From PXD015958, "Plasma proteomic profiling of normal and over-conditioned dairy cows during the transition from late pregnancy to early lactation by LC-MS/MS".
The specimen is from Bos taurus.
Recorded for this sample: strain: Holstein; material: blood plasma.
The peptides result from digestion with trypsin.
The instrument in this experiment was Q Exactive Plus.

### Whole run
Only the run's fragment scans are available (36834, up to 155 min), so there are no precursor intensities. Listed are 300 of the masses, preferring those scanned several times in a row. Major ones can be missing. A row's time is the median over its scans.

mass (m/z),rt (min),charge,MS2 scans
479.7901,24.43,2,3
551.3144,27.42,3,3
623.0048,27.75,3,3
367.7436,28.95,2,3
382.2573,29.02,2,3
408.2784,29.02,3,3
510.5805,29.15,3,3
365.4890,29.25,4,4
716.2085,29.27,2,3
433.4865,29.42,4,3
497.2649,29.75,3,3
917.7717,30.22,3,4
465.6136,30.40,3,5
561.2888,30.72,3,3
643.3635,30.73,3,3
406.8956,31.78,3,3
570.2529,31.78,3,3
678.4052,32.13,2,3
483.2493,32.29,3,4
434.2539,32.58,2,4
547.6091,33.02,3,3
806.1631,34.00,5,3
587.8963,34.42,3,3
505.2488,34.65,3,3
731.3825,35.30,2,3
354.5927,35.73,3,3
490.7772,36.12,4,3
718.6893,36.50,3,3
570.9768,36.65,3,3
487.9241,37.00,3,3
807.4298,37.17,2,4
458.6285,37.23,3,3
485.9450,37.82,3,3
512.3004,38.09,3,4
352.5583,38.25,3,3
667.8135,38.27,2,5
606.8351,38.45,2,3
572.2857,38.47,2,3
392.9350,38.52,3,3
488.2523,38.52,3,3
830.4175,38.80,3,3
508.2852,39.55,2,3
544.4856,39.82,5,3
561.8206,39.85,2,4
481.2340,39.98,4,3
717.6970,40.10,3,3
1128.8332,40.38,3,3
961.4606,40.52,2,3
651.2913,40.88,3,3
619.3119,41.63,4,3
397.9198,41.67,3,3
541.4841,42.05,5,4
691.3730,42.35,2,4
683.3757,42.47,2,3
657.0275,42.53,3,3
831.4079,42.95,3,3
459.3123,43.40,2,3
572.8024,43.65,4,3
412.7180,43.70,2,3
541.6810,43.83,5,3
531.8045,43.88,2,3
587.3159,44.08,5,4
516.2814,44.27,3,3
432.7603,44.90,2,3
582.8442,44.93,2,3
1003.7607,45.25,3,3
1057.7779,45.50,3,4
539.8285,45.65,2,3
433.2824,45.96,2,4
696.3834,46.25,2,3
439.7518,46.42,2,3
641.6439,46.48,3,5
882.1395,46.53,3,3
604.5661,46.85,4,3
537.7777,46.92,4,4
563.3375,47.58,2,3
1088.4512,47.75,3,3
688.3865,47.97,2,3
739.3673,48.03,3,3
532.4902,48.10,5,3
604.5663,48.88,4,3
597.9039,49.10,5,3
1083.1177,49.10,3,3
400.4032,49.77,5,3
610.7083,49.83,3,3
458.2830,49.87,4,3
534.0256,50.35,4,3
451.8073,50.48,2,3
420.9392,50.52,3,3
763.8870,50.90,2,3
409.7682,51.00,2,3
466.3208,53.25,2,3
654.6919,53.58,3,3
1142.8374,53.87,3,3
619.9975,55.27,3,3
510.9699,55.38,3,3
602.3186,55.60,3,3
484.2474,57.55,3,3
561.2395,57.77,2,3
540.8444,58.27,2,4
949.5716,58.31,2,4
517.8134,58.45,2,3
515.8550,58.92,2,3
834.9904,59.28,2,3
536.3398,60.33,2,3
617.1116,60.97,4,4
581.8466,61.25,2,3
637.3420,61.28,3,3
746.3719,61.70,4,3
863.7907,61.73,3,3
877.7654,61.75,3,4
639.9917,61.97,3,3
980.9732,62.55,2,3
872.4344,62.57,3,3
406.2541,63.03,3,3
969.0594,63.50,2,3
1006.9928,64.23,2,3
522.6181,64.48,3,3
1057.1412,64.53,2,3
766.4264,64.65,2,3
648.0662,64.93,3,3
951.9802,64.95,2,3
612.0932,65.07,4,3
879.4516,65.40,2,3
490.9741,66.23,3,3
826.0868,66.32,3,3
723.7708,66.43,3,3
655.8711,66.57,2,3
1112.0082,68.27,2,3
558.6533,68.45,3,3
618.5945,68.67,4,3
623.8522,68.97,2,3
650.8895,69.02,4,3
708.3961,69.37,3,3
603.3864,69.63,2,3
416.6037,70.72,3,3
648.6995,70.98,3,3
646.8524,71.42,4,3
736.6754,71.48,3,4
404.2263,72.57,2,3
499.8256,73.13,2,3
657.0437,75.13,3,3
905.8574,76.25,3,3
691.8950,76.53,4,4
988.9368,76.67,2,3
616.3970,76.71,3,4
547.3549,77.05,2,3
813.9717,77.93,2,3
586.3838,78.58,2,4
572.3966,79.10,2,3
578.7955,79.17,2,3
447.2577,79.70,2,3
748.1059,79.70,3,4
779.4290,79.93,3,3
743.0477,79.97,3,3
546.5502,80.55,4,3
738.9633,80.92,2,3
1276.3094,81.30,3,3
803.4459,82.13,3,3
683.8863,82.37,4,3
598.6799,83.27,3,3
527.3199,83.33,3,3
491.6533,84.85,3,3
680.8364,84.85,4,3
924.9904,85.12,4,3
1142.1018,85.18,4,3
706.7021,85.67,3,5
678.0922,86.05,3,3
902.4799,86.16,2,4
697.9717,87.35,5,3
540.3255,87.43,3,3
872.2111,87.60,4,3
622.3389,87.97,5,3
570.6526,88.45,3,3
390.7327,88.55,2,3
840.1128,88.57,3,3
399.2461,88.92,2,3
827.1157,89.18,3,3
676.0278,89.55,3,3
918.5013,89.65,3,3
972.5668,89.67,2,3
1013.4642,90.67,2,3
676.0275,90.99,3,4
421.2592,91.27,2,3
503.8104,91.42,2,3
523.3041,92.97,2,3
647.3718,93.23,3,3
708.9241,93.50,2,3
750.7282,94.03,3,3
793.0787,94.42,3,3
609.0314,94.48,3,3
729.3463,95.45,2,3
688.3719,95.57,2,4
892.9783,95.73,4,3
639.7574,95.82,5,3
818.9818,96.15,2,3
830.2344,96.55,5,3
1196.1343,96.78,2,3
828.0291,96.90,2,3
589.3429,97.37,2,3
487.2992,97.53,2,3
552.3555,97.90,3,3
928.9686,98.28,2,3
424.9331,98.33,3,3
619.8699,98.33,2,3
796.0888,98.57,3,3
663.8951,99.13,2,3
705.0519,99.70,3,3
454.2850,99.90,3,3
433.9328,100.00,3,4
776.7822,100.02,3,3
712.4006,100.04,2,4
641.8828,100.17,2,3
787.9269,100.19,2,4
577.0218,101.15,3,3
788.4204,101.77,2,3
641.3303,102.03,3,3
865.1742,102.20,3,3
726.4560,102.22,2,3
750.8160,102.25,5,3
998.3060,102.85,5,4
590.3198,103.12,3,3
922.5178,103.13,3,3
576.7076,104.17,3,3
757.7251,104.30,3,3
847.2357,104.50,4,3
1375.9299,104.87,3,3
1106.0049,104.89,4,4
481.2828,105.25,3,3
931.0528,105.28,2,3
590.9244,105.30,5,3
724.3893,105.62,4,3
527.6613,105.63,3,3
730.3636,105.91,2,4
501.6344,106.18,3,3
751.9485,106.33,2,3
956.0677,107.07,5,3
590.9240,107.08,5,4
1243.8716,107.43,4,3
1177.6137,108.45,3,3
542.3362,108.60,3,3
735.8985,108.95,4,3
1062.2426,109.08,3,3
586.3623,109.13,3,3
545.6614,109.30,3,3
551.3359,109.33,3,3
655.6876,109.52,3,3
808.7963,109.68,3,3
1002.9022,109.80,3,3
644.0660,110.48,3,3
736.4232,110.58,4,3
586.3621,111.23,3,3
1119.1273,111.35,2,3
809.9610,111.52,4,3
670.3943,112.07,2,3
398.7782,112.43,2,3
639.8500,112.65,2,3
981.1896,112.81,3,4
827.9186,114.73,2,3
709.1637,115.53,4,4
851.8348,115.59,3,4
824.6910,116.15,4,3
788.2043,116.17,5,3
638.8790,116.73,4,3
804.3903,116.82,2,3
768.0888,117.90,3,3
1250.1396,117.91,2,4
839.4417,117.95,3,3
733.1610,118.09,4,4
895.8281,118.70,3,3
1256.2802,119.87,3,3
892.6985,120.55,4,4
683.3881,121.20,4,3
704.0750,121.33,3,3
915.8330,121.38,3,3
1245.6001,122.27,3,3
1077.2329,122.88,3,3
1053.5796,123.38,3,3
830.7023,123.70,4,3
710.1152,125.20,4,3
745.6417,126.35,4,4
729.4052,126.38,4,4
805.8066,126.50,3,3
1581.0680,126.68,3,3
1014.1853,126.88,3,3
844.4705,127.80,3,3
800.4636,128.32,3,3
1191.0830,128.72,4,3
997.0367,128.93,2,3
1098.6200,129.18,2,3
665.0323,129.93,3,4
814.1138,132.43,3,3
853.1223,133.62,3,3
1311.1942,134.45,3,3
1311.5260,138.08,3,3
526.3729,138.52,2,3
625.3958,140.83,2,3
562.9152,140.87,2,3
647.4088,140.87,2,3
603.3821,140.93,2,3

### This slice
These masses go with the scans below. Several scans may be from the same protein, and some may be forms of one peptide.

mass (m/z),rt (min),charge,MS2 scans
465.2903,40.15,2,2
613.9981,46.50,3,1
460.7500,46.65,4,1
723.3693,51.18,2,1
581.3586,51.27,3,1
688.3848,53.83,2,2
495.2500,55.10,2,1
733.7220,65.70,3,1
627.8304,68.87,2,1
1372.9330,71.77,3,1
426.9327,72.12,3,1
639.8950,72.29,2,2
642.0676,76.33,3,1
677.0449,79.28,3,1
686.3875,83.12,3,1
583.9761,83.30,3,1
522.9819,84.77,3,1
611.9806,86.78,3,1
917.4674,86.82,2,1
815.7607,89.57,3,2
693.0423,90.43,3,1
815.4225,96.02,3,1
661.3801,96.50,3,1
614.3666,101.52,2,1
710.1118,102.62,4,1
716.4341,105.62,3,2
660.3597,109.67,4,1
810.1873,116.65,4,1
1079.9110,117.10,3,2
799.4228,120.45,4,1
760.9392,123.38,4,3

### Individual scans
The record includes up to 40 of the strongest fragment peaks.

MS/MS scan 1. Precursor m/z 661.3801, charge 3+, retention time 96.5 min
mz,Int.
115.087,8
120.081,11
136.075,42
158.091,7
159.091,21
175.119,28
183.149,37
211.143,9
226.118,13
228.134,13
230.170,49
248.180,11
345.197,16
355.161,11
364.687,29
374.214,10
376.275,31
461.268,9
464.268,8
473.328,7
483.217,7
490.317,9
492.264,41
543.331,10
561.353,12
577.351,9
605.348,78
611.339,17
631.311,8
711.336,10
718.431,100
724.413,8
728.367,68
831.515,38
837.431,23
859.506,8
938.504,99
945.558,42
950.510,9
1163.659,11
What each peak is: [(175.119, "y1"), (374.214, "y3"), (631.311, "y5"), (728.367, "y6"), (364.687, "y6^2"), (938.504, "y8"), (345.197, "b1"), (492.264, "b2"), (605.348, "b3"), (718.431, "b4"), (831.515, "b5"), (945.558, "b6"), (158.091, "y1-NH3"), (711.336, "y6-NH3"), (464.268, "a2"), (577.351, "a3"), (183.149, "int(PI-CO)"), (211.143, "int(PI)"), (226.118, "int(PQ)"), (228.134, "int(LN)"), (355.161, "int(PQE)"), (483.217, "int(PQEQ)"), (120.081, "imm. F"), (230.170, "tag ion")]
Best candidate: (tmt)-DFILLNVPIPQEQAR (very high)
Source protein: a variant or close relative of Complement C4 (C4, P01030)

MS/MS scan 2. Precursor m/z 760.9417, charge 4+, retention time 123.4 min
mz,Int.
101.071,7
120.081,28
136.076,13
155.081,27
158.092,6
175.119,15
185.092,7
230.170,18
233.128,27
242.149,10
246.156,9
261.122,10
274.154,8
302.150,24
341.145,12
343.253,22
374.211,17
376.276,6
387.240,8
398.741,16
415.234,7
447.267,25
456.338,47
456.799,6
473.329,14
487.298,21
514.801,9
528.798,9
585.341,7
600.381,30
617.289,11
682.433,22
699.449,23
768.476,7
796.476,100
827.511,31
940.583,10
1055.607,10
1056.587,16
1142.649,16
What each peak is: [(175.119, "y1"), (246.156, "y2"), (374.211, "y3"), (487.298, "y4"), (600.381, "y5"), (699.449, "y6"), (827.511, "y7"), (940.583, "y8"), (1055.607, "y9"), (1142.649, "y10"), (343.253, "b1"), (456.338, "b2"), (682.433, "b4"), (796.476, "b5"), (1056.587, "b7"), (158.092, "y1-NH3"), (768.476, "a5"), (155.081, "int(PG)"), (233.128, "int(PY-CO)"), (242.149, "int(IQ)"), (261.122, "int(PY)"), (302.150, "int(PGF)"), (341.145, "int(PEN)"), (415.234, "int(PGFL)"), (617.289, "int(PGFLSD)"), (101.071, "imm. Q"), (120.081, "imm. F"), (136.076, "imm. Y"), (230.170, "tag ion")]
Best candidate: (tmt)-IIPENPYILTTPGFLSDIQVIIQAR (high)
Source protein: Complement C4 (C4, P01030)

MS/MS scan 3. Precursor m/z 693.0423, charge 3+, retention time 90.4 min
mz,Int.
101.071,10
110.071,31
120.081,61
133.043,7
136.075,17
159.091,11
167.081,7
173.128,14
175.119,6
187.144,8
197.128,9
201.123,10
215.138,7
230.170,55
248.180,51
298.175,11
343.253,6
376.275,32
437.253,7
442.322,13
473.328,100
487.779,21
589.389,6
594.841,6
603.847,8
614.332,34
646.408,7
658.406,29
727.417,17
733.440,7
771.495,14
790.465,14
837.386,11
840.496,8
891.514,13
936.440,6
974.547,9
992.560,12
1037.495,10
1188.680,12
What each peak is: [(175.119, "y1"), (837.386, "y7"), (936.440, "y8"), (1037.495, "y9"), (614.332, "b4"), (727.417, "b5"), (840.496, "b6"), (101.071, "imm. Q"), (120.081, "imm. F"), (230.170, "tag ion")]
Best candidate: (tmt)-PATDILTVTVENSQGFR (high)
Source protein: Complement C4 (C4, P01030)

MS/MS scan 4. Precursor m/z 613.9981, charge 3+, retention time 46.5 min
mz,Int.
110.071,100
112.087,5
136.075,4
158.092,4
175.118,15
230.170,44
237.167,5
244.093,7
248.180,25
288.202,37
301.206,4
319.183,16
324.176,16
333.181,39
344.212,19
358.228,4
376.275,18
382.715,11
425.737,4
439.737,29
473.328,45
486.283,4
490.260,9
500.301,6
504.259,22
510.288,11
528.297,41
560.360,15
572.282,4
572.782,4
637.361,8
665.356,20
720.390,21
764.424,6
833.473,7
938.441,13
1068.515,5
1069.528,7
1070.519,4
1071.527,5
What each peak is: [(376.275, "y1"), (473.328, "y2"), (237.167, "y2^2"), (560.360, "y3"), (720.390, "y4"), (833.473, "y5"), (344.212, "b1"), (528.297, "b3"), (665.356, "b4"), (333.181, "b4^2"), (764.424, "b5"), (382.715, "b5^2"), (439.737, "b6^2"), (504.259, "b7^2"), (510.288, "b3-H2O"), (324.176, "b4-H2O^2"), (500.301, "a3"), (637.361, "a4"), (244.093, "int(NE)"), (110.071, "imm. H"), (230.170, "tag ion")]
Best candidate: (tmt)-NPSHVNELC(cam)SPK(tmt) (very high)
Source protein: Complement C4 (C4, P01030)

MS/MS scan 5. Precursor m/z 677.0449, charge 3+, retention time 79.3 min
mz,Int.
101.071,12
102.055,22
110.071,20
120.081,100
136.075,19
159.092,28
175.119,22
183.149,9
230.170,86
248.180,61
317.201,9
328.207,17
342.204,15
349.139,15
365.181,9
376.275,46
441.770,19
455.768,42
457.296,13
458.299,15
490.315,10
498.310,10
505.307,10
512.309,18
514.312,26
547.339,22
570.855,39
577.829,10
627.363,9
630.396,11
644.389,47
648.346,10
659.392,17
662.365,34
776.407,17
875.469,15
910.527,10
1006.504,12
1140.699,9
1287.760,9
What each peak is: [(175.119, "y1"), (648.346, "y5"), (776.407, "y6"), (875.469, "y7"), (1006.504, "y8"), (342.204, "b4^2"), (910.527, "b6"), (455.768, "b6^2"), (512.309, "b7^2"), (577.829, "b8^2"), (627.363, "b9^2"), (101.071, "imm. Q"), (102.055, "imm. E"), (159.092, "imm. W"), (230.170, "tag ion")]
Best candidate: (tmt)-RAPEVQLMVQSSWLR (very high)
Source protein: a variant or close relative of Complement C4 (C4, P01030)

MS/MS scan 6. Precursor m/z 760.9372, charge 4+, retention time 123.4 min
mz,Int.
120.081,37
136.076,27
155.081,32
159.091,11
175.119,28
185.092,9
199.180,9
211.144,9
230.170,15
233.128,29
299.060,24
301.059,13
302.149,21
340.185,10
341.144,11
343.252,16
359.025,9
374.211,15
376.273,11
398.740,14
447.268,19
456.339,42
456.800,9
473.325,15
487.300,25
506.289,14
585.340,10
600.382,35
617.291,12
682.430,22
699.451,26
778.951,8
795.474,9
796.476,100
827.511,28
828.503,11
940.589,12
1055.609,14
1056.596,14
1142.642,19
Same precursor as scan 2 and at about the same time. The peaks in common include that scan's y3, y4, y5, y6, y7, y8, y9 and y10.
What each peak is: [(175.119, "y1"), (374.211, "y3"), (487.300, "y4"), (600.382, "y5"), (699.451, "y6"), (827.511, "y7"), (940.589, "y8"), (1055.609, "y9"), (1142.642, "y10"), (778.951, "y14^2"), (343.252, "b1"), (456.339, "b2"), (682.430, "b4"), (796.476, "b5"), (1056.596, "b7"), (155.081, "int(PG)"), (211.144, "int(IP)"), (302.149, "int(PGF)"), (340.185, "int(IPE)"), (341.144, "int(PEN)"), (617.291, "int(PGFLSD)"), (120.081, "imm. F"), (136.076, "imm. Y"), (230.170, "tag ion")]
Best candidate: (tmt)-IIPENPYILTTPGFLSDIQVIIQAR (very high)
Source protein: Complement C4 (C4, P01030)

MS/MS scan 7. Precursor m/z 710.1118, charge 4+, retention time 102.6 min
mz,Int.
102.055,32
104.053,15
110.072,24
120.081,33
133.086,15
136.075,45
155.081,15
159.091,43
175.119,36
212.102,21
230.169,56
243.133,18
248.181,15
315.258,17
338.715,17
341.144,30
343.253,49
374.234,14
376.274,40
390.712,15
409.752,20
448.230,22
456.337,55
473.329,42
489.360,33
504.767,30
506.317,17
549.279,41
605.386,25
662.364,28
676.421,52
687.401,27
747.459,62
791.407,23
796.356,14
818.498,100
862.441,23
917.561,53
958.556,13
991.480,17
What each peak is: [(175.119, "y1"), (448.230, "y3"), (549.279, "y4"), (662.364, "y5"), (791.407, "y6"), (862.441, "y7"), (991.480, "y8"), (796.356, "y14^2"), (343.253, "b1"), (506.317, "b2"), (605.386, "b3"), (676.421, "b4"), (747.459, "b5"), (818.498, "b6"), (917.561, "b7"), (315.258, "a1"), (155.081, "int(PG)"), (212.102, "int(PGG)"), (243.133, "int(IE)"), (341.144, "int(PGGE)"), (102.055, "imm. E"), (104.053, "imm. M"), (136.075, "imm. Y"), (159.091, "imm. W"), (230.169, "tag ion")]
Best candidate: (tmt)-LYVAAAVIESPGGEMEEAELTSWR (very high)
Source protein: Complement C4 (C4, P01030)

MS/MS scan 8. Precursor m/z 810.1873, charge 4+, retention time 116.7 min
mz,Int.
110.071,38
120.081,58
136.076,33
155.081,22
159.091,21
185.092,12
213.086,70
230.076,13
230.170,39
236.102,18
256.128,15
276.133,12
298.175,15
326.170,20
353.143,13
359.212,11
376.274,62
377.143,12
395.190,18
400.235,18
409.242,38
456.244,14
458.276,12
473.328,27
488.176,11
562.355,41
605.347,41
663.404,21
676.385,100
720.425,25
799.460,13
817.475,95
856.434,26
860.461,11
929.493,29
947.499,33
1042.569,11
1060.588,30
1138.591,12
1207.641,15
What each peak is: [(376.274, "y1"), (562.355, "y2"), (663.404, "y3"), (720.425, "y4"), (817.475, "y5"), (409.242, "y5^2"), (359.212, "b1"), (458.276, "b2"), (605.347, "b3"), (676.385, "b4"), (860.461, "b6"), (947.499, "b7"), (1060.588, "b8"), (1207.641, "b9"), (799.460, "y5-H2O"), (400.235, "y5-H2O^2"), (929.493, "b7-H2O"), (1042.569, "b8-H2O"), (155.081, "int(PG)"), (185.092, "int(PS)"), (213.086, "int(PD)"), (230.076, "int(DN)"), (256.128, "int(APS)"), (276.133, "int(FQ)"), (326.170, "int(IPD)"), (377.143, "int(DNF)"), (120.081, "imm. F"), (159.091, "imm. W"), (230.170, "tag ion")]
Best candidate: (tmt)-EVFAPSSIFQDNFLIPDISAPGTWK(tmt) (very high)
Source protein: a variant or close relative of Complement C4 (C4, P01030)

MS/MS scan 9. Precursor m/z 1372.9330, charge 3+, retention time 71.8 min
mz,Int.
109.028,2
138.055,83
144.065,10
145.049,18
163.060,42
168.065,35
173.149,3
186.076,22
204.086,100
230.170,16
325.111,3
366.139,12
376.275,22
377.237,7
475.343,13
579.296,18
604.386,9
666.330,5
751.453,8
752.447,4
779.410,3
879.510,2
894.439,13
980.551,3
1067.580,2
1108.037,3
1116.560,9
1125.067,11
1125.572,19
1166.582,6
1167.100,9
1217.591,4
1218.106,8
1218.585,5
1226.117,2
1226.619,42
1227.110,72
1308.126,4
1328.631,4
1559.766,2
What each peak is: -
Best candidate: unassigned

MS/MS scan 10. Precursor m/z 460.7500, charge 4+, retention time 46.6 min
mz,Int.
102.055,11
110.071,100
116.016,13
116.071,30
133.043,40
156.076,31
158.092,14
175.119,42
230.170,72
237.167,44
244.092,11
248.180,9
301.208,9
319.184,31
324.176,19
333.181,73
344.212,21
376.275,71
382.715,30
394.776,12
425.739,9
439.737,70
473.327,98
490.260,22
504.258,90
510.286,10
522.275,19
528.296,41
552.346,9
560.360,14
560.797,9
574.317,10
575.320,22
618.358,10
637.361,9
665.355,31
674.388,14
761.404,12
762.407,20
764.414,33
The same neutral mass as scan 4, at another charge and at about the same time. Recurring here: that scan's b4^2, b5^2, b6^2, b7^2, y1, y2, y2^2 and y3.
What each peak is: [(376.275, "y1"), (473.327, "y2"), (237.167, "y2^2"), (560.360, "y3"), (344.212, "b1"), (528.296, "b3"), (665.355, "b4"), (333.181, "b4^2"), (382.715, "b5^2"), (439.737, "b6^2"), (504.258, "b7^2"), (560.797, "b8^2"), (510.286, "b3-H2O"), (324.176, "b4-H2O^2"), (637.361, "a4"), (244.092, "int(NE)"), (102.055, "imm. E"), (110.071, "imm. H"), (133.043, "imm. C(cam)"), (230.170, "tag ion")]
Best candidate: (tmt)-NPSHVNELC(cam)SPK(tmt) (very high)
Source protein: Complement C4 (C4, P01030)

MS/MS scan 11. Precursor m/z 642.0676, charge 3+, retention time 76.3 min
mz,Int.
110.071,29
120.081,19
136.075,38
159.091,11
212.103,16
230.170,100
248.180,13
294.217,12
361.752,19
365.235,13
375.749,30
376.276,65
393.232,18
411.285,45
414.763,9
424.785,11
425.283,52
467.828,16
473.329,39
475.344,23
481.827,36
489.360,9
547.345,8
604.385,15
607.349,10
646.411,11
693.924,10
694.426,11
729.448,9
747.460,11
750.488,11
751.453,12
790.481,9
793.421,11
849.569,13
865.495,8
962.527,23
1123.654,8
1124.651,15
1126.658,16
What each peak is: [(376.276, "y1"), (475.344, "y2"), (604.385, "y3"), (751.453, "y4"), (865.495, "y5"), (294.217, "b1^2"), (750.488, "b2"), (375.749, "b2^2"), (849.569, "b3"), (425.283, "b3^2"), (481.827, "b4^2"), (212.103, "int(PN)"), (120.081, "imm. F"), (136.075, "imm. Y"), (230.170, "tag ion")]
Best candidate: (tmt)-K(tmt)YVLPNFEVK(tmt) (very high)
Source protein: Complement C4 (C4, P01030)

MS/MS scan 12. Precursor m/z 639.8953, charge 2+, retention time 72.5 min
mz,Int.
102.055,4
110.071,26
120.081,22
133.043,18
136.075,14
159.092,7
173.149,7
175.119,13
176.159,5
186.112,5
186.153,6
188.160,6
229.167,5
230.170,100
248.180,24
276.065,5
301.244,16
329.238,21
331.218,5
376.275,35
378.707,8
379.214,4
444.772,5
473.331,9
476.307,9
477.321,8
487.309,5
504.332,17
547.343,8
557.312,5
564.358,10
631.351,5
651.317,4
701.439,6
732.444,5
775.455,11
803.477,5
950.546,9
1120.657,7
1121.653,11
What each peak is: [(376.275, "y1"), (504.332, "y2"), (732.444, "y4"), (803.477, "y5"), (950.546, "y6"), (329.238, "b1"), (476.307, "b2"), (547.343, "b3"), (775.455, "b5"), (487.309, "y2-NH3"), (301.244, "a1"), (120.081, "imm. F"), (230.170, "tag ion")]
Best candidate: (tmt)-VFALDQK(tmt) (very high)
Source protein: Complement C4 (C4, P01030)

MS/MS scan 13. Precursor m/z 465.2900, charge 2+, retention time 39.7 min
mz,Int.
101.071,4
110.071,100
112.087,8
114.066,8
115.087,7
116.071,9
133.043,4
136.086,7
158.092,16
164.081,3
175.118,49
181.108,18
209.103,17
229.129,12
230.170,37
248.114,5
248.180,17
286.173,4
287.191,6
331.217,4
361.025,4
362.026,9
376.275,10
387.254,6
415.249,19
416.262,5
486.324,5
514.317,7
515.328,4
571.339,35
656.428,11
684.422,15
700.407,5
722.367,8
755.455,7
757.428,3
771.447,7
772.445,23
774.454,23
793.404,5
What each peak is: [(175.118, "y1"), (416.262, "y4"), (515.328, "y5"), (287.191, "b1"), (415.249, "b2"), (514.317, "b3"), (571.339, "b4"), (684.422, "b5"), (755.455, "b6"), (158.092, "y1-NH3"), (229.129, "y2-NH3"), (387.254, "a2"), (486.324, "a3"), (656.428, "a5"), (101.071, "imm. Q"), (112.087, "imm. R-NH3"), (230.170, "tag ion")]
Best candidate: (tmt)-GQVGLAR (very high)
Source protein: Complement C4 (C4, P01030)

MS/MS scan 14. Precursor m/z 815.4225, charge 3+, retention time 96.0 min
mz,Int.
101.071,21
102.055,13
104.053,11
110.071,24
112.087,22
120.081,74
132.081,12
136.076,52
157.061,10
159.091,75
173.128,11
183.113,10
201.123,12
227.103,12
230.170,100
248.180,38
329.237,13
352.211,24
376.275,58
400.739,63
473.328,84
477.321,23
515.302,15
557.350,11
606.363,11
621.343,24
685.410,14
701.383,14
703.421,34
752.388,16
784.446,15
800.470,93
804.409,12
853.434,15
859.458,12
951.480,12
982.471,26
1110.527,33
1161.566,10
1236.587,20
What each peak is: [(376.275, "y1"), (477.321, "y2"), (606.363, "y3"), (703.421, "y4"), (352.211, "y4^2"), (800.470, "y5"), (400.739, "y5^2"), (621.343, "b3"), (752.388, "b4"), (853.434, "b5"), (982.471, "b6"), (1110.527, "b7"), (685.410, "y4-H2O"), (227.103, "int(PE)"), (101.071, "imm. Q"), (102.055, "imm. E"), (104.053, "imm. M"), (136.076, "imm. Y"), (159.091, "imm. W"), (230.170, "tag ion")]
Best candidate: (tmt)-YLDMTEQWSM(ox)LPPETK(tmt) at M+1 (moderate); or (tmt)-YLDMTEQW(ox)SMLPPETK(tmt) at M+1 (very low)
Source protein: a variant or close relative of Complement C4 (C4, P01030)

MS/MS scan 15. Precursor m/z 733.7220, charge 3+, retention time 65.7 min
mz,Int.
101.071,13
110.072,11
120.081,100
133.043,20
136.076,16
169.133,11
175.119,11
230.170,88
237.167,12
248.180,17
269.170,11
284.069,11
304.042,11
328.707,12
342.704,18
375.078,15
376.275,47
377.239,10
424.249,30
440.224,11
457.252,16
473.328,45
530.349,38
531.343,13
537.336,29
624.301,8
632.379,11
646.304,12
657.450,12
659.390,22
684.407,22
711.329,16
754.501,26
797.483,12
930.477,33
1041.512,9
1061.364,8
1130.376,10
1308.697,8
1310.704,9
What each peak is: [(175.119, "y1"), (457.252, "y4"), (930.477, "y8"), (424.249, "b2"), (537.336, "b3"), (269.170, "b3^2"), (684.407, "b4"), (342.704, "b4^2"), (797.483, "b5"), (440.224, "y4-NH3"), (1041.512, "y9-NH3"), (101.071, "imm. Q"), (110.072, "imm. H"), (120.081, "imm. F"), (136.076, "imm. Y"), (230.170, "tag ion")]
Best candidate: (tmt)-GHLFLQTDQPVYNPGQR (high)
Source protein: Complement C4 (C4, P01030)
Likely co-fragmented peptide: (tmt)-FC(cam)SSPPALK(tmt) (2+), giving y1 376.275, b3 624.301, y4 657.450, b4 711.329, y5 754.501

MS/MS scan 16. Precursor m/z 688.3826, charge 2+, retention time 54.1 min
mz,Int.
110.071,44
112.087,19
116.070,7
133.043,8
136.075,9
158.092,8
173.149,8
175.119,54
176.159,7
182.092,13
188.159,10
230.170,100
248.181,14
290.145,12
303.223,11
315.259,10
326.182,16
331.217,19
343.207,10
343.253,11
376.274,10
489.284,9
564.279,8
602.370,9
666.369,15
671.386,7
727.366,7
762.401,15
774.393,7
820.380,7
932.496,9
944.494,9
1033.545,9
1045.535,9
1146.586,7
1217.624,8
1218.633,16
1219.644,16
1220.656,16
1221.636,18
What each peak is: [(175.119, "y1"), (343.207, "y3"), (774.393, "y7"), (944.494, "y9"), (1045.535, "y10"), (331.217, "b1"), (489.284, "b3"), (602.370, "b4"), (762.401, "b5"), (932.496, "b7"), (1033.545, "b8"), (158.092, "y1-NH3"), (326.182, "y3-NH3"), (303.223, "a1"), (112.087, "imm. R-NH3"), (133.043, "imm. C(cam)"), (230.170, "tag ion")]
Best candidate: (tmt)-TTGLC(cam)VATPAR (very high)
Source protein: Complement C4 (C4, P01030)

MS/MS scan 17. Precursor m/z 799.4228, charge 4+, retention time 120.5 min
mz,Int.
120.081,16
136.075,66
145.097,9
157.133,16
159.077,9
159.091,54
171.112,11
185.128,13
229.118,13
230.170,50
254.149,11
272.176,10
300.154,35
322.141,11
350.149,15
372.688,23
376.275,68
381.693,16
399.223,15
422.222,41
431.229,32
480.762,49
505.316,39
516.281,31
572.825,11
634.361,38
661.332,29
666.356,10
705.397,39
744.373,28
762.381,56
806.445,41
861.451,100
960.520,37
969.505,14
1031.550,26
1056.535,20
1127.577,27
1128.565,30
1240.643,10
What each peak is: [(376.275, "y1"), (505.316, "y2"), (634.361, "y3"), (661.332, "b4"), (762.381, "b5"), (861.451, "b6"), (960.520, "b7"), (1031.550, "b8"), (744.373, "b5-H2O"), (157.133, "int(AL-CO)"), (159.077, "int(SA)"), (171.112, "int(VA)"), (185.128, "int(AL)"), (229.118, "int(LD)"), (300.154, "int(ALD)"), (322.141, "int(SAY)"), (350.149, "int(YW)"), (399.223, "int(VALD)"), (136.075, "imm. Y"), (159.091, "imm. W"), (230.170, "tag ion")]
Best candidate: (tmt)-STQDTVVALDALSAYWIASHTTEEK(tmt) (high)
Source protein: a variant or close relative of Complement C4 (C4, P01030)

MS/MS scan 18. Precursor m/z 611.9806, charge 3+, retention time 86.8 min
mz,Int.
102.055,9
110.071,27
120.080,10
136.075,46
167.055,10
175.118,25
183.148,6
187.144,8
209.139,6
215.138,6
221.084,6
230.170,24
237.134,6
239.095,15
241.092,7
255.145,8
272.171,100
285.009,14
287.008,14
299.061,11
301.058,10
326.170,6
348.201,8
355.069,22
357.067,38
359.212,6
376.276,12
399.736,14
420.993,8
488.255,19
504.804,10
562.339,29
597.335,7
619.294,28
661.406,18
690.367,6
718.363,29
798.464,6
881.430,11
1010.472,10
What each peak is: [(175.118, "y1"), (272.171, "y2"), (597.335, "y5"), (359.212, "b1"), (488.255, "b2"), (619.294, "b3"), (718.363, "b4"), (881.430, "b5"), (1010.472, "b6"), (255.145, "y2-NH3"), (690.367, "a4"), (326.170, "int(PLD)"), (102.055, "imm. E"), (136.075, "imm. Y"), (230.170, "tag ion")]
Best candidate: (tmt)-EEMVYELNPLDPR (very high)
Source protein: a variant or close relative of Complement C4 (C4, P01030)

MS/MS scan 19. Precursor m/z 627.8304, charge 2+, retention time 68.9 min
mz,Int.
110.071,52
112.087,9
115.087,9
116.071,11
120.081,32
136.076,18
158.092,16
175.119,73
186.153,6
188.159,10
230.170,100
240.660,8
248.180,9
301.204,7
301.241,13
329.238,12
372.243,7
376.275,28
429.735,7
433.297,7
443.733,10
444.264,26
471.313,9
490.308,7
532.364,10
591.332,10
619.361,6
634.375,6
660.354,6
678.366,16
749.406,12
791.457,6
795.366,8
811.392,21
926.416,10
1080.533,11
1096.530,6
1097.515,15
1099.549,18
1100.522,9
What each peak is: [(175.119, "y1"), (811.392, "y7"), (926.416, "y8"), (329.238, "b1"), (444.264, "b2"), (591.332, "b3"), (678.366, "b4"), (1080.533, "b8"), (158.092, "y1-NH3"), (660.354, "b4-H2O"), (301.241, "a1"), (112.087, "imm. R-NH3"), (120.081, "imm. F"), (230.170, "tag ion")]
Best candidate: (tmt)-VDFSLSSDR (very high)
Source protein: Complement C4 (C4, P01030)

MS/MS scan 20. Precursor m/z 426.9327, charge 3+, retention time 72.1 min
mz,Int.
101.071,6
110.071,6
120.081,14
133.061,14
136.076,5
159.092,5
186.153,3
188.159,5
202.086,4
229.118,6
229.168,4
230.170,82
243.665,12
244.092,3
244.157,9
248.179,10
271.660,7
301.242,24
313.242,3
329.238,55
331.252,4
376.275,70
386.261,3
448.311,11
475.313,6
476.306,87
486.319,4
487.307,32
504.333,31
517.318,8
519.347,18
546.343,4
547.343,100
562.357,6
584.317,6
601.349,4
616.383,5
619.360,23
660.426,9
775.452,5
The same neutral mass as scan 12, in a different charge state and at about the same time. Shared peaks include that scan's b1, b2, b3, b5, y1 and y2.
What each peak is: [(376.275, "y1"), (504.333, "y2"), (619.360, "y3"), (329.238, "b1"), (476.306, "b2"), (547.343, "b3"), (660.426, "b4"), (775.452, "b5"), (486.319, "y2-H2O"), (487.307, "y2-NH3"), (244.157, "y2-NH3^2"), (601.349, "y3-H2O"), (301.242, "a1"), (448.311, "a2"), (519.347, "a3"), (229.118, "int(LD)"), (244.092, "int(DQ)"), (101.071, "imm. Q"), (120.081, "imm. F"), (230.170, "tag ion")]
Best candidate: (tmt)-VFALDQK(tmt) (very high)
Source protein: Complement C4 (C4, P01030)

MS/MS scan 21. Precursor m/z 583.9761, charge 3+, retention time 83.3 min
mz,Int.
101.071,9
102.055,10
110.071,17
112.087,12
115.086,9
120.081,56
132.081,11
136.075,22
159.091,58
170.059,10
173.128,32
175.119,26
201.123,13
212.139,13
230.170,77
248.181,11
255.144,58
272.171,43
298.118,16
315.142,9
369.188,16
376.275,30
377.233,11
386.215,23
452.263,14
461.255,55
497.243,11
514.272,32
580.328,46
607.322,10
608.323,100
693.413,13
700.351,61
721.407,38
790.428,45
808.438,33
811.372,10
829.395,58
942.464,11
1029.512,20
What each peak is: [(175.119, "y1"), (272.171, "y2"), (386.215, "y3"), (514.272, "y4"), (700.351, "y5"), (829.395, "y6"), (1029.512, "y8"), (461.255, "b3"), (608.323, "b4"), (721.407, "b5"), (808.438, "b6"), (255.144, "y2-NH3"), (369.188, "y3-NH3"), (497.243, "y4-NH3"), (790.428, "b6-H2O"), (580.328, "a4"), (693.413, "a5"), (173.128, "int(LS-CO)"), (201.123, "int(LS)"), (315.142, "int(WQ)"), (101.071, "imm. Q"), (102.055, "imm. E"), (112.087, "imm. R-NH3"), (120.081, "imm. F"), (159.091, "imm. W"), (230.170, "tag ion")]
Best candidate: (tmt)-SSGFLSIEWQNPR (very high)
Source protein: Complement C4 (C4, P01030)

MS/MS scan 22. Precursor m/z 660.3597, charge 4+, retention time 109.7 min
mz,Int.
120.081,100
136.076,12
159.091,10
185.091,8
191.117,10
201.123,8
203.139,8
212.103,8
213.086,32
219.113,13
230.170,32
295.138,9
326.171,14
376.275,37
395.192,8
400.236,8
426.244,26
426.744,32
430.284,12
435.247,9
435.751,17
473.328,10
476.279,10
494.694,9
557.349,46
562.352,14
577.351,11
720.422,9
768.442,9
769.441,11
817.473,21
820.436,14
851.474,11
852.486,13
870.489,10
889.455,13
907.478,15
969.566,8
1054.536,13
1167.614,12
What each peak is: [(376.275, "y1"), (562.352, "y2"), (720.422, "y4"), (817.473, "y5"), (430.284, "b2"), (577.351, "b3"), (820.436, "b5"), (1054.536, "b7"), (1167.614, "b8"), (400.236, "y5-H2O^2"), (889.455, "b6-H2O"), (185.091, "int(PD-CO)"), (201.123, "int(IS)"), (213.086, "int(PD)"), (326.171, "int(IPD)"), (120.081, "imm. F"), (159.091, "imm. W"), (230.170, "tag ion")]
Best candidate: (tmt)-SIFQDSFLIPDISEPGTWK(tmt) (very high)
Source protein: Complement C4 (C4, P01030)

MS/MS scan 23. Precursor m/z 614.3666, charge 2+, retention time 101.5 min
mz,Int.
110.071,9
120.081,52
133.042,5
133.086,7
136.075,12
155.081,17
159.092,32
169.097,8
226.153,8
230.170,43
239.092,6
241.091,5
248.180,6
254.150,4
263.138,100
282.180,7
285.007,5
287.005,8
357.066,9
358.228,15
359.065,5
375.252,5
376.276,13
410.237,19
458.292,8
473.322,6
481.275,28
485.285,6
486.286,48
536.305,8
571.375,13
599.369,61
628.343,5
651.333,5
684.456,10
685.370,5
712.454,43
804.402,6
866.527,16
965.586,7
What each peak is: [(263.138, "y2"), (358.228, "b1"), (486.286, "b2"), (599.369, "b3"), (712.454, "b4"), (866.527, "b6"), (458.292, "a2"), (571.375, "a3"), (684.456, "a4"), (155.081, "int(PG)"), (254.150, "int(PGV)"), (120.081, "imm. F"), (230.170, "tag ion")]
Best candidate: (tmt)-QQLIPGVPF (very high)
Source protein: Complement C4 (C4, P01030)

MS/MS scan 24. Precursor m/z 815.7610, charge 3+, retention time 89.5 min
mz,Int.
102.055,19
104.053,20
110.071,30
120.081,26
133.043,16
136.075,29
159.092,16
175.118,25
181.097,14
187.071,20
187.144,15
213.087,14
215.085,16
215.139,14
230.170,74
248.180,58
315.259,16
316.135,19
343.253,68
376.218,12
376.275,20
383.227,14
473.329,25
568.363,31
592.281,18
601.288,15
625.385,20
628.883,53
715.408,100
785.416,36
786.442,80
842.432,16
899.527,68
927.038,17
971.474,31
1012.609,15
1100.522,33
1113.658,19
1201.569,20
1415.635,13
What each peak is: [(175.118, "y1"), (715.408, "y7"), (786.442, "y8"), (899.527, "y9"), (1012.609, "y10"), (1113.658, "y11"), (343.253, "b1"), (568.363, "b3"), (625.385, "b4"), (785.416, "b5"), (842.432, "b6"), (971.474, "b7"), (1100.522, "b8"), (1201.569, "b9"), (1415.635, "b11-H2O"), (315.259, "a1"), (187.071, "int(GE)"), (187.144, "int(TL-CO)"), (215.139, "int(TL)"), (383.227, "int(LAPT)"), (102.055, "imm. E"), (104.053, "imm. M"), (133.043, "imm. C(cam)"), (230.170, "tag ion")]
Best candidate: (tmt)-LPQGC(cam)GEQ(deam)TMTLLAPTLAASR (very high)
Source protein: a variant or close relative of Complement C4 (C4, P01030)

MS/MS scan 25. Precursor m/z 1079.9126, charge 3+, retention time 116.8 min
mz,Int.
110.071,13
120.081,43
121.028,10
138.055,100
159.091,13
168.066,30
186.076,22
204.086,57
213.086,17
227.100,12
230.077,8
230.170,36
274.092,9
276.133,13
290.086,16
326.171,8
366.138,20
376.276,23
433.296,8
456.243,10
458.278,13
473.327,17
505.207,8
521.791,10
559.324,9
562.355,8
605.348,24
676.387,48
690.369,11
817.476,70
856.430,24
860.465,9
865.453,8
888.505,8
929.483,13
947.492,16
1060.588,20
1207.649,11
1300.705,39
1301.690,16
The same neutral mass as scan 8, at another charge and at about the same time. Shared peaks include that scan's b4, b6, b7, b8, b9, y1, y2 and y5.
What each peak is: [(376.276, "y1"), (562.355, "y2"), (817.476, "y5"), (888.505, "y6"), (1300.705, "y10"), (458.278, "b2"), (605.348, "b3"), (676.387, "b4"), (860.465, "b6"), (947.492, "b7"), (1060.588, "b8"), (1207.649, "b9"), (929.483, "b7-H2O"), (213.086, "int(PD)"), (230.077, "int(DN)"), (276.133, "int(FQ)"), (326.171, "int(IPD)"), (120.081, "imm. F"), (159.091, "imm. W"), (230.170, "tag ion")]
Best candidate: (tmt)-EVFAPSSIFQDNFLIPDISAPGTWK(tmt) (very high)
Source protein: a variant or close relative of Complement C4 (C4, P01030)

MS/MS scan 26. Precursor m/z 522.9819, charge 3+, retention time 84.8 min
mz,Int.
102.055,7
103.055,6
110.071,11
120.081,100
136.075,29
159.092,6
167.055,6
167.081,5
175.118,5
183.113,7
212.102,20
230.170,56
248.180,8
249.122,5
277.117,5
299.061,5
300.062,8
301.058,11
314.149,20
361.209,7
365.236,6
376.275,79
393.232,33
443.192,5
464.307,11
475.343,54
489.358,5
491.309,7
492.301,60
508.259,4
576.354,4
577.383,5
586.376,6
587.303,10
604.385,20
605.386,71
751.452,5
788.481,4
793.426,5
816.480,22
Against scan 11, this peptide measures about 357.26 Da lighter. Shared peaks include that scan's y1, y2, y3 and y4. Shifted by that mass: that scan's b2 to 393.232 (b1 here), b3 to 492.301 (b2 here).
What each peak is: [(376.275, "y1"), (475.343, "y2"), (604.385, "y3"), (751.452, "y4"), (393.232, "b1"), (492.301, "b2"), (605.386, "b3"), (816.480, "b5"), (586.376, "y3-H2O"), (365.236, "a1"), (464.307, "a2"), (788.481, "a5"), (212.102, "int(PN)"), (249.122, "int(FE-CO)"), (277.117, "int(FE)"), (102.055, "imm. E"), (120.081, "imm. F"), (136.075, "imm. Y"), (230.170, "tag ion")]
Best candidate: (tmt)-YVLPNFEVK(tmt) (very high)
Source protein: Complement C4 (C4, P01030)

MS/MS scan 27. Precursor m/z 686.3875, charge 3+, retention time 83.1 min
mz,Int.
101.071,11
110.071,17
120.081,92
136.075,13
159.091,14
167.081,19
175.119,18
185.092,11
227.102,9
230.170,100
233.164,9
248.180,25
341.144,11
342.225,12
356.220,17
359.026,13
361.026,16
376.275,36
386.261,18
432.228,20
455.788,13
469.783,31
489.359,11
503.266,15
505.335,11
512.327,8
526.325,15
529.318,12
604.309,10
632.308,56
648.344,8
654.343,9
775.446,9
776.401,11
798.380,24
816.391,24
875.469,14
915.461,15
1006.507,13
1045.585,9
What each peak is: [(175.119, "y1"), (648.344, "y5"), (776.401, "y6"), (875.469, "y7"), (1006.507, "y8"), (356.220, "b4^2"), (469.783, "b6^2"), (526.325, "b7^2"), (101.071, "imm. Q"), (159.091, "imm. W"), (230.170, "tag ion")]
Best candidate: (tmt)-RVPEVQLMVQSSWLR (very high)
Source protein: Complement C4 (C4, P01030)

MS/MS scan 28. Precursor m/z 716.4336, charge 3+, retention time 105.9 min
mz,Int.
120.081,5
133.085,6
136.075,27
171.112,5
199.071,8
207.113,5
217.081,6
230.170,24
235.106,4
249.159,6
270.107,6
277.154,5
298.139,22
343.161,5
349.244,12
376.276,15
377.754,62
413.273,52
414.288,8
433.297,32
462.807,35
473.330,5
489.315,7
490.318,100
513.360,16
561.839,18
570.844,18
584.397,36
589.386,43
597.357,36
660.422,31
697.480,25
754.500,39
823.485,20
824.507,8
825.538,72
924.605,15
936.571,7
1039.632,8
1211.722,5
What each peak is: [(376.276, "y1"), (433.297, "y2"), (490.318, "y3"), (589.386, "y4"), (660.422, "y5"), (823.485, "y6"), (936.571, "y7"), (414.288, "b2"), (513.360, "b3"), (584.397, "b4"), (697.480, "b5"), (754.500, "b6"), (825.538, "b7"), (924.605, "b8"), (1039.632, "b9"), (1211.722, "b11"), (171.112, "int(VA)"), (199.071, "int(DT-H2O)"), (207.113, "int(YA-CO)"), (217.081, "int(DT)"), (235.106, "int(YA)"), (249.159, "int(LY-CO)"), (277.154, "int(LY)"), (343.161, "int(GAVD)"), (136.075, "imm. Y"), (230.170, "tag ion")]
Best candidate: (tmt)-ALVALGAVDTALYAVGGK(tmt) (very high)
Source protein: Complement C4 (C4, P01030)

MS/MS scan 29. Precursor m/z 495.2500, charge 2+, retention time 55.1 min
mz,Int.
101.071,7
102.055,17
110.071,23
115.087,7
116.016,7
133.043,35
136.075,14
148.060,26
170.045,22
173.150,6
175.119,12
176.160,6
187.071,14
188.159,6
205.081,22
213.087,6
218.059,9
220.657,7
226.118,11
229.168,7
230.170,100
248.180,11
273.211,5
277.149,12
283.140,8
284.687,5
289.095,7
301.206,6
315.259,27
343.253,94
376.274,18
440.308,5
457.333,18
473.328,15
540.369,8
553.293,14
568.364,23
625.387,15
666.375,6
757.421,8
Compared with scan 24, this peptide measures about 1455.78 Da lighter. Shared peaks include that scan's b1, b3 and b4.
What each peak is: [(148.060, "y1"), (205.081, "y2"), (343.253, "b1"), (440.308, "b2"), (568.364, "b3"), (625.387, "b4"), (187.071, "y2-H2O"), (315.259, "a1"), (540.369, "a3"), (283.140, "int(PQG)"), (101.071, "imm. Q"), (102.055, "imm. E"), (133.043, "imm. C(cam)"), (230.170, "tag ion")]
Best candidate: (tmt)-LPQGC(cam)GE (very high)
Source protein: a variant or close relative of Complement C4 (C4, P01030)

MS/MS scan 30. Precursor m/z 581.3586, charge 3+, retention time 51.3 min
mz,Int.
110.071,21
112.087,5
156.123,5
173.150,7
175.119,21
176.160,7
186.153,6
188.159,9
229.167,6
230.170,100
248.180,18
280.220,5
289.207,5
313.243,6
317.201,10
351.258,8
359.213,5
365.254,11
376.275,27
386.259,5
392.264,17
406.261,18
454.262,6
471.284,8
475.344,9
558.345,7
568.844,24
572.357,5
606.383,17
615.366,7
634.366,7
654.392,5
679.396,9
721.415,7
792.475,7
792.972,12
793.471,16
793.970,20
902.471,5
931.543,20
What each peak is: [(376.275, "y1"), (475.344, "y2"), (606.383, "y3"), (721.415, "y4"), (931.543, "y6"), (317.201, "b1"), (454.262, "b2"), (406.261, "b3^2"), (568.844, "b6^2"), (634.366, "b7^2"), (289.207, "a1"), (110.071, "imm. H"), (230.170, "tag ion")]
Best candidate: (tmt)-SHK(tmt)PLDMVK(tmt) (very high)
Source protein: Complement C4 (C4, P01030)

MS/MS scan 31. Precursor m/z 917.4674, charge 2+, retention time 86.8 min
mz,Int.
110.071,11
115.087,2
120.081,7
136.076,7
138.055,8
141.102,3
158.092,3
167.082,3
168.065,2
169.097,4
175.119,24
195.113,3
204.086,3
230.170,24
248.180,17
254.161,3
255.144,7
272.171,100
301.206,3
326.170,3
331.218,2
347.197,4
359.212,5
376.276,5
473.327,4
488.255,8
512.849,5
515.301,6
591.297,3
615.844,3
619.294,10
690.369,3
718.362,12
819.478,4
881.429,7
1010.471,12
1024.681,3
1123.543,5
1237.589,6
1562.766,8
Same neutral mass as scan 18, in a different charge state and at about the same time. Recurring here: that scan's b1, b2, b3, b4, b5, b6, y1 and y2.
What each peak is: [(175.119, "y1"), (272.171, "y2"), (359.212, "b1"), (488.255, "b2"), (619.294, "b3"), (718.362, "b4"), (881.429, "b5"), (1010.471, "b6"), (1123.543, "b7"), (1237.589, "b8"), (1562.766, "b11"), (158.092, "y1-NH3"), (254.161, "y2-H2O"), (255.144, "y2-NH3"), (331.218, "a1"), (591.297, "a3"), (690.369, "a4"), (326.170, "int(PLD)"), (136.076, "imm. Y"), (230.170, "tag ion")]
Best candidate: (tmt)-EEMVYELNPLDPR (very high)
Source protein: a variant or close relative of Complement C4 (C4, P01030)

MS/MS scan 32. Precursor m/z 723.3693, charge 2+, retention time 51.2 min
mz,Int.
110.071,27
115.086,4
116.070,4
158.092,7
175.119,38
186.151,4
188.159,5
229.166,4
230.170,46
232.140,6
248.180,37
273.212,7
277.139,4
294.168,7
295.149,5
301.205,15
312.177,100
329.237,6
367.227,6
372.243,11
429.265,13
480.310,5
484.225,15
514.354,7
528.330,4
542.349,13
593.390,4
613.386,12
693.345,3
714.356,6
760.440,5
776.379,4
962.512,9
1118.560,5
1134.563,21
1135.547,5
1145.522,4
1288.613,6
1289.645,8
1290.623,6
What each peak is: [(175.119, "y1"), (312.177, "y2"), (484.225, "y4"), (1145.522, "y11"), (301.205, "b1"), (372.243, "b2"), (429.265, "b3"), (542.349, "b4"), (613.386, "b5"), (962.512, "b8"), (1134.563, "b10"), (158.092, "y1-NH3"), (294.168, "y2-H2O"), (295.149, "y2-NH3"), (273.212, "a1"), (514.354, "a4"), (110.071, "imm. H"), (230.170, "tag ion")]
Best candidate: (tmt)-AAGLAFSDGDHR (very high)
Source protein: Complement C4 (C4, P01030)

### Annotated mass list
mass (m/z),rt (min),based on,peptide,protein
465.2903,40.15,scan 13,(tmt)-GQVGLAR,C4
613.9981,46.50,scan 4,(tmt)-NPSHVNELC(cam)SPK(tmt),C4
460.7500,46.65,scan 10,(tmt)-NPSHVNELC(cam)SPK(tmt),C4
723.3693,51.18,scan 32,(tmt)-AAGLAFSDGDHR,C4
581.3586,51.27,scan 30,(tmt)-SHK(tmt)PLDMVK(tmt),C4
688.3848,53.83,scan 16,(tmt)-TTGLC(cam)VATPAR,C4
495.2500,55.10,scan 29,(tmt)-LPQGC(cam)GE,a variant or close relative of C4
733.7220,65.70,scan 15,(tmt)-GHLFLQTDQPVYNPGQR,C4
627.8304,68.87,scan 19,(tmt)-VDFSLSSDR,C4
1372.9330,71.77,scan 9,not assigned,-
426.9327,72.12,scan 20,(tmt)-VFALDQK(tmt),C4
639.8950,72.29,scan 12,(tmt)-VFALDQK(tmt),C4
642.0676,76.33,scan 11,(tmt)-K(tmt)YVLPNFEVK(tmt),C4
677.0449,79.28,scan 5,(tmt)-RAPEVQLMVQSSWLR,a variant or close relative of C4
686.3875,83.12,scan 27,(tmt)-RVPEVQLMVQSSWLR,C4
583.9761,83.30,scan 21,(tmt)-SSGFLSIEWQNPR,C4
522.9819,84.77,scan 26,(tmt)-YVLPNFEVK(tmt),C4
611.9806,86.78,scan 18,(tmt)-EEMVYELNPLDPR,a variant or close relative of C4
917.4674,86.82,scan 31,(tmt)-EEMVYELNPLDPR,a variant or close relative of C4
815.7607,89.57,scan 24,(tmt)-LPQGC(cam)GEQ(deam)TMTLLAPTLAASR,a variant or close relative of C4
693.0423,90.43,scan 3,(tmt)-PATDILTVTVENSQGFR,C4
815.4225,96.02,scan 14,(tmt)-YLDMTEQWSM(ox)LPPETK(tmt) at M+1 (site uncertain),a variant or close relative of C4
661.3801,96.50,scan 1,(tmt)-DFILLNVPIPQEQAR,a variant or close relative of C4
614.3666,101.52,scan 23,(tmt)-QQLIPGVPF,C4
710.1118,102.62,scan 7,(tmt)-LYVAAAVIESPGGEMEEAELTSWR,C4
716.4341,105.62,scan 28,(tmt)-ALVALGAVDTALYAVGGK(tmt),C4
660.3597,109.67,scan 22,(tmt)-SIFQDSFLIPDISEPGTWK(tmt),C4
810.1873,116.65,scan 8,(tmt)-EVFAPSSIFQDNFLIPDISAPGTWK(tmt),a variant or close relative of C4
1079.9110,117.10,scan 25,(tmt)-EVFAPSSIFQDNFLIPDISAPGTWK(tmt),a variant or close relative of C4
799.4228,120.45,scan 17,(tmt)-STQDTVVALDALSAYWIASHTTEEK(tmt),a variant or close relative of C4
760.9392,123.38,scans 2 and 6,(tmt)-IIPENPYILTTPGFLSDIQVIIQAR,C4

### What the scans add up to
- Scans 1, 2, 3, 4, 5, 6, 7, 8, 10, 11, 12, 13, 14, 15, 16, 17, 18, 19, 20, 21, 22, 23, 24, 25, 26, 27, 28, 29, 30, 31 and 32: 26 peptides of Complement C4 (C4, P01030) or of its close relatives.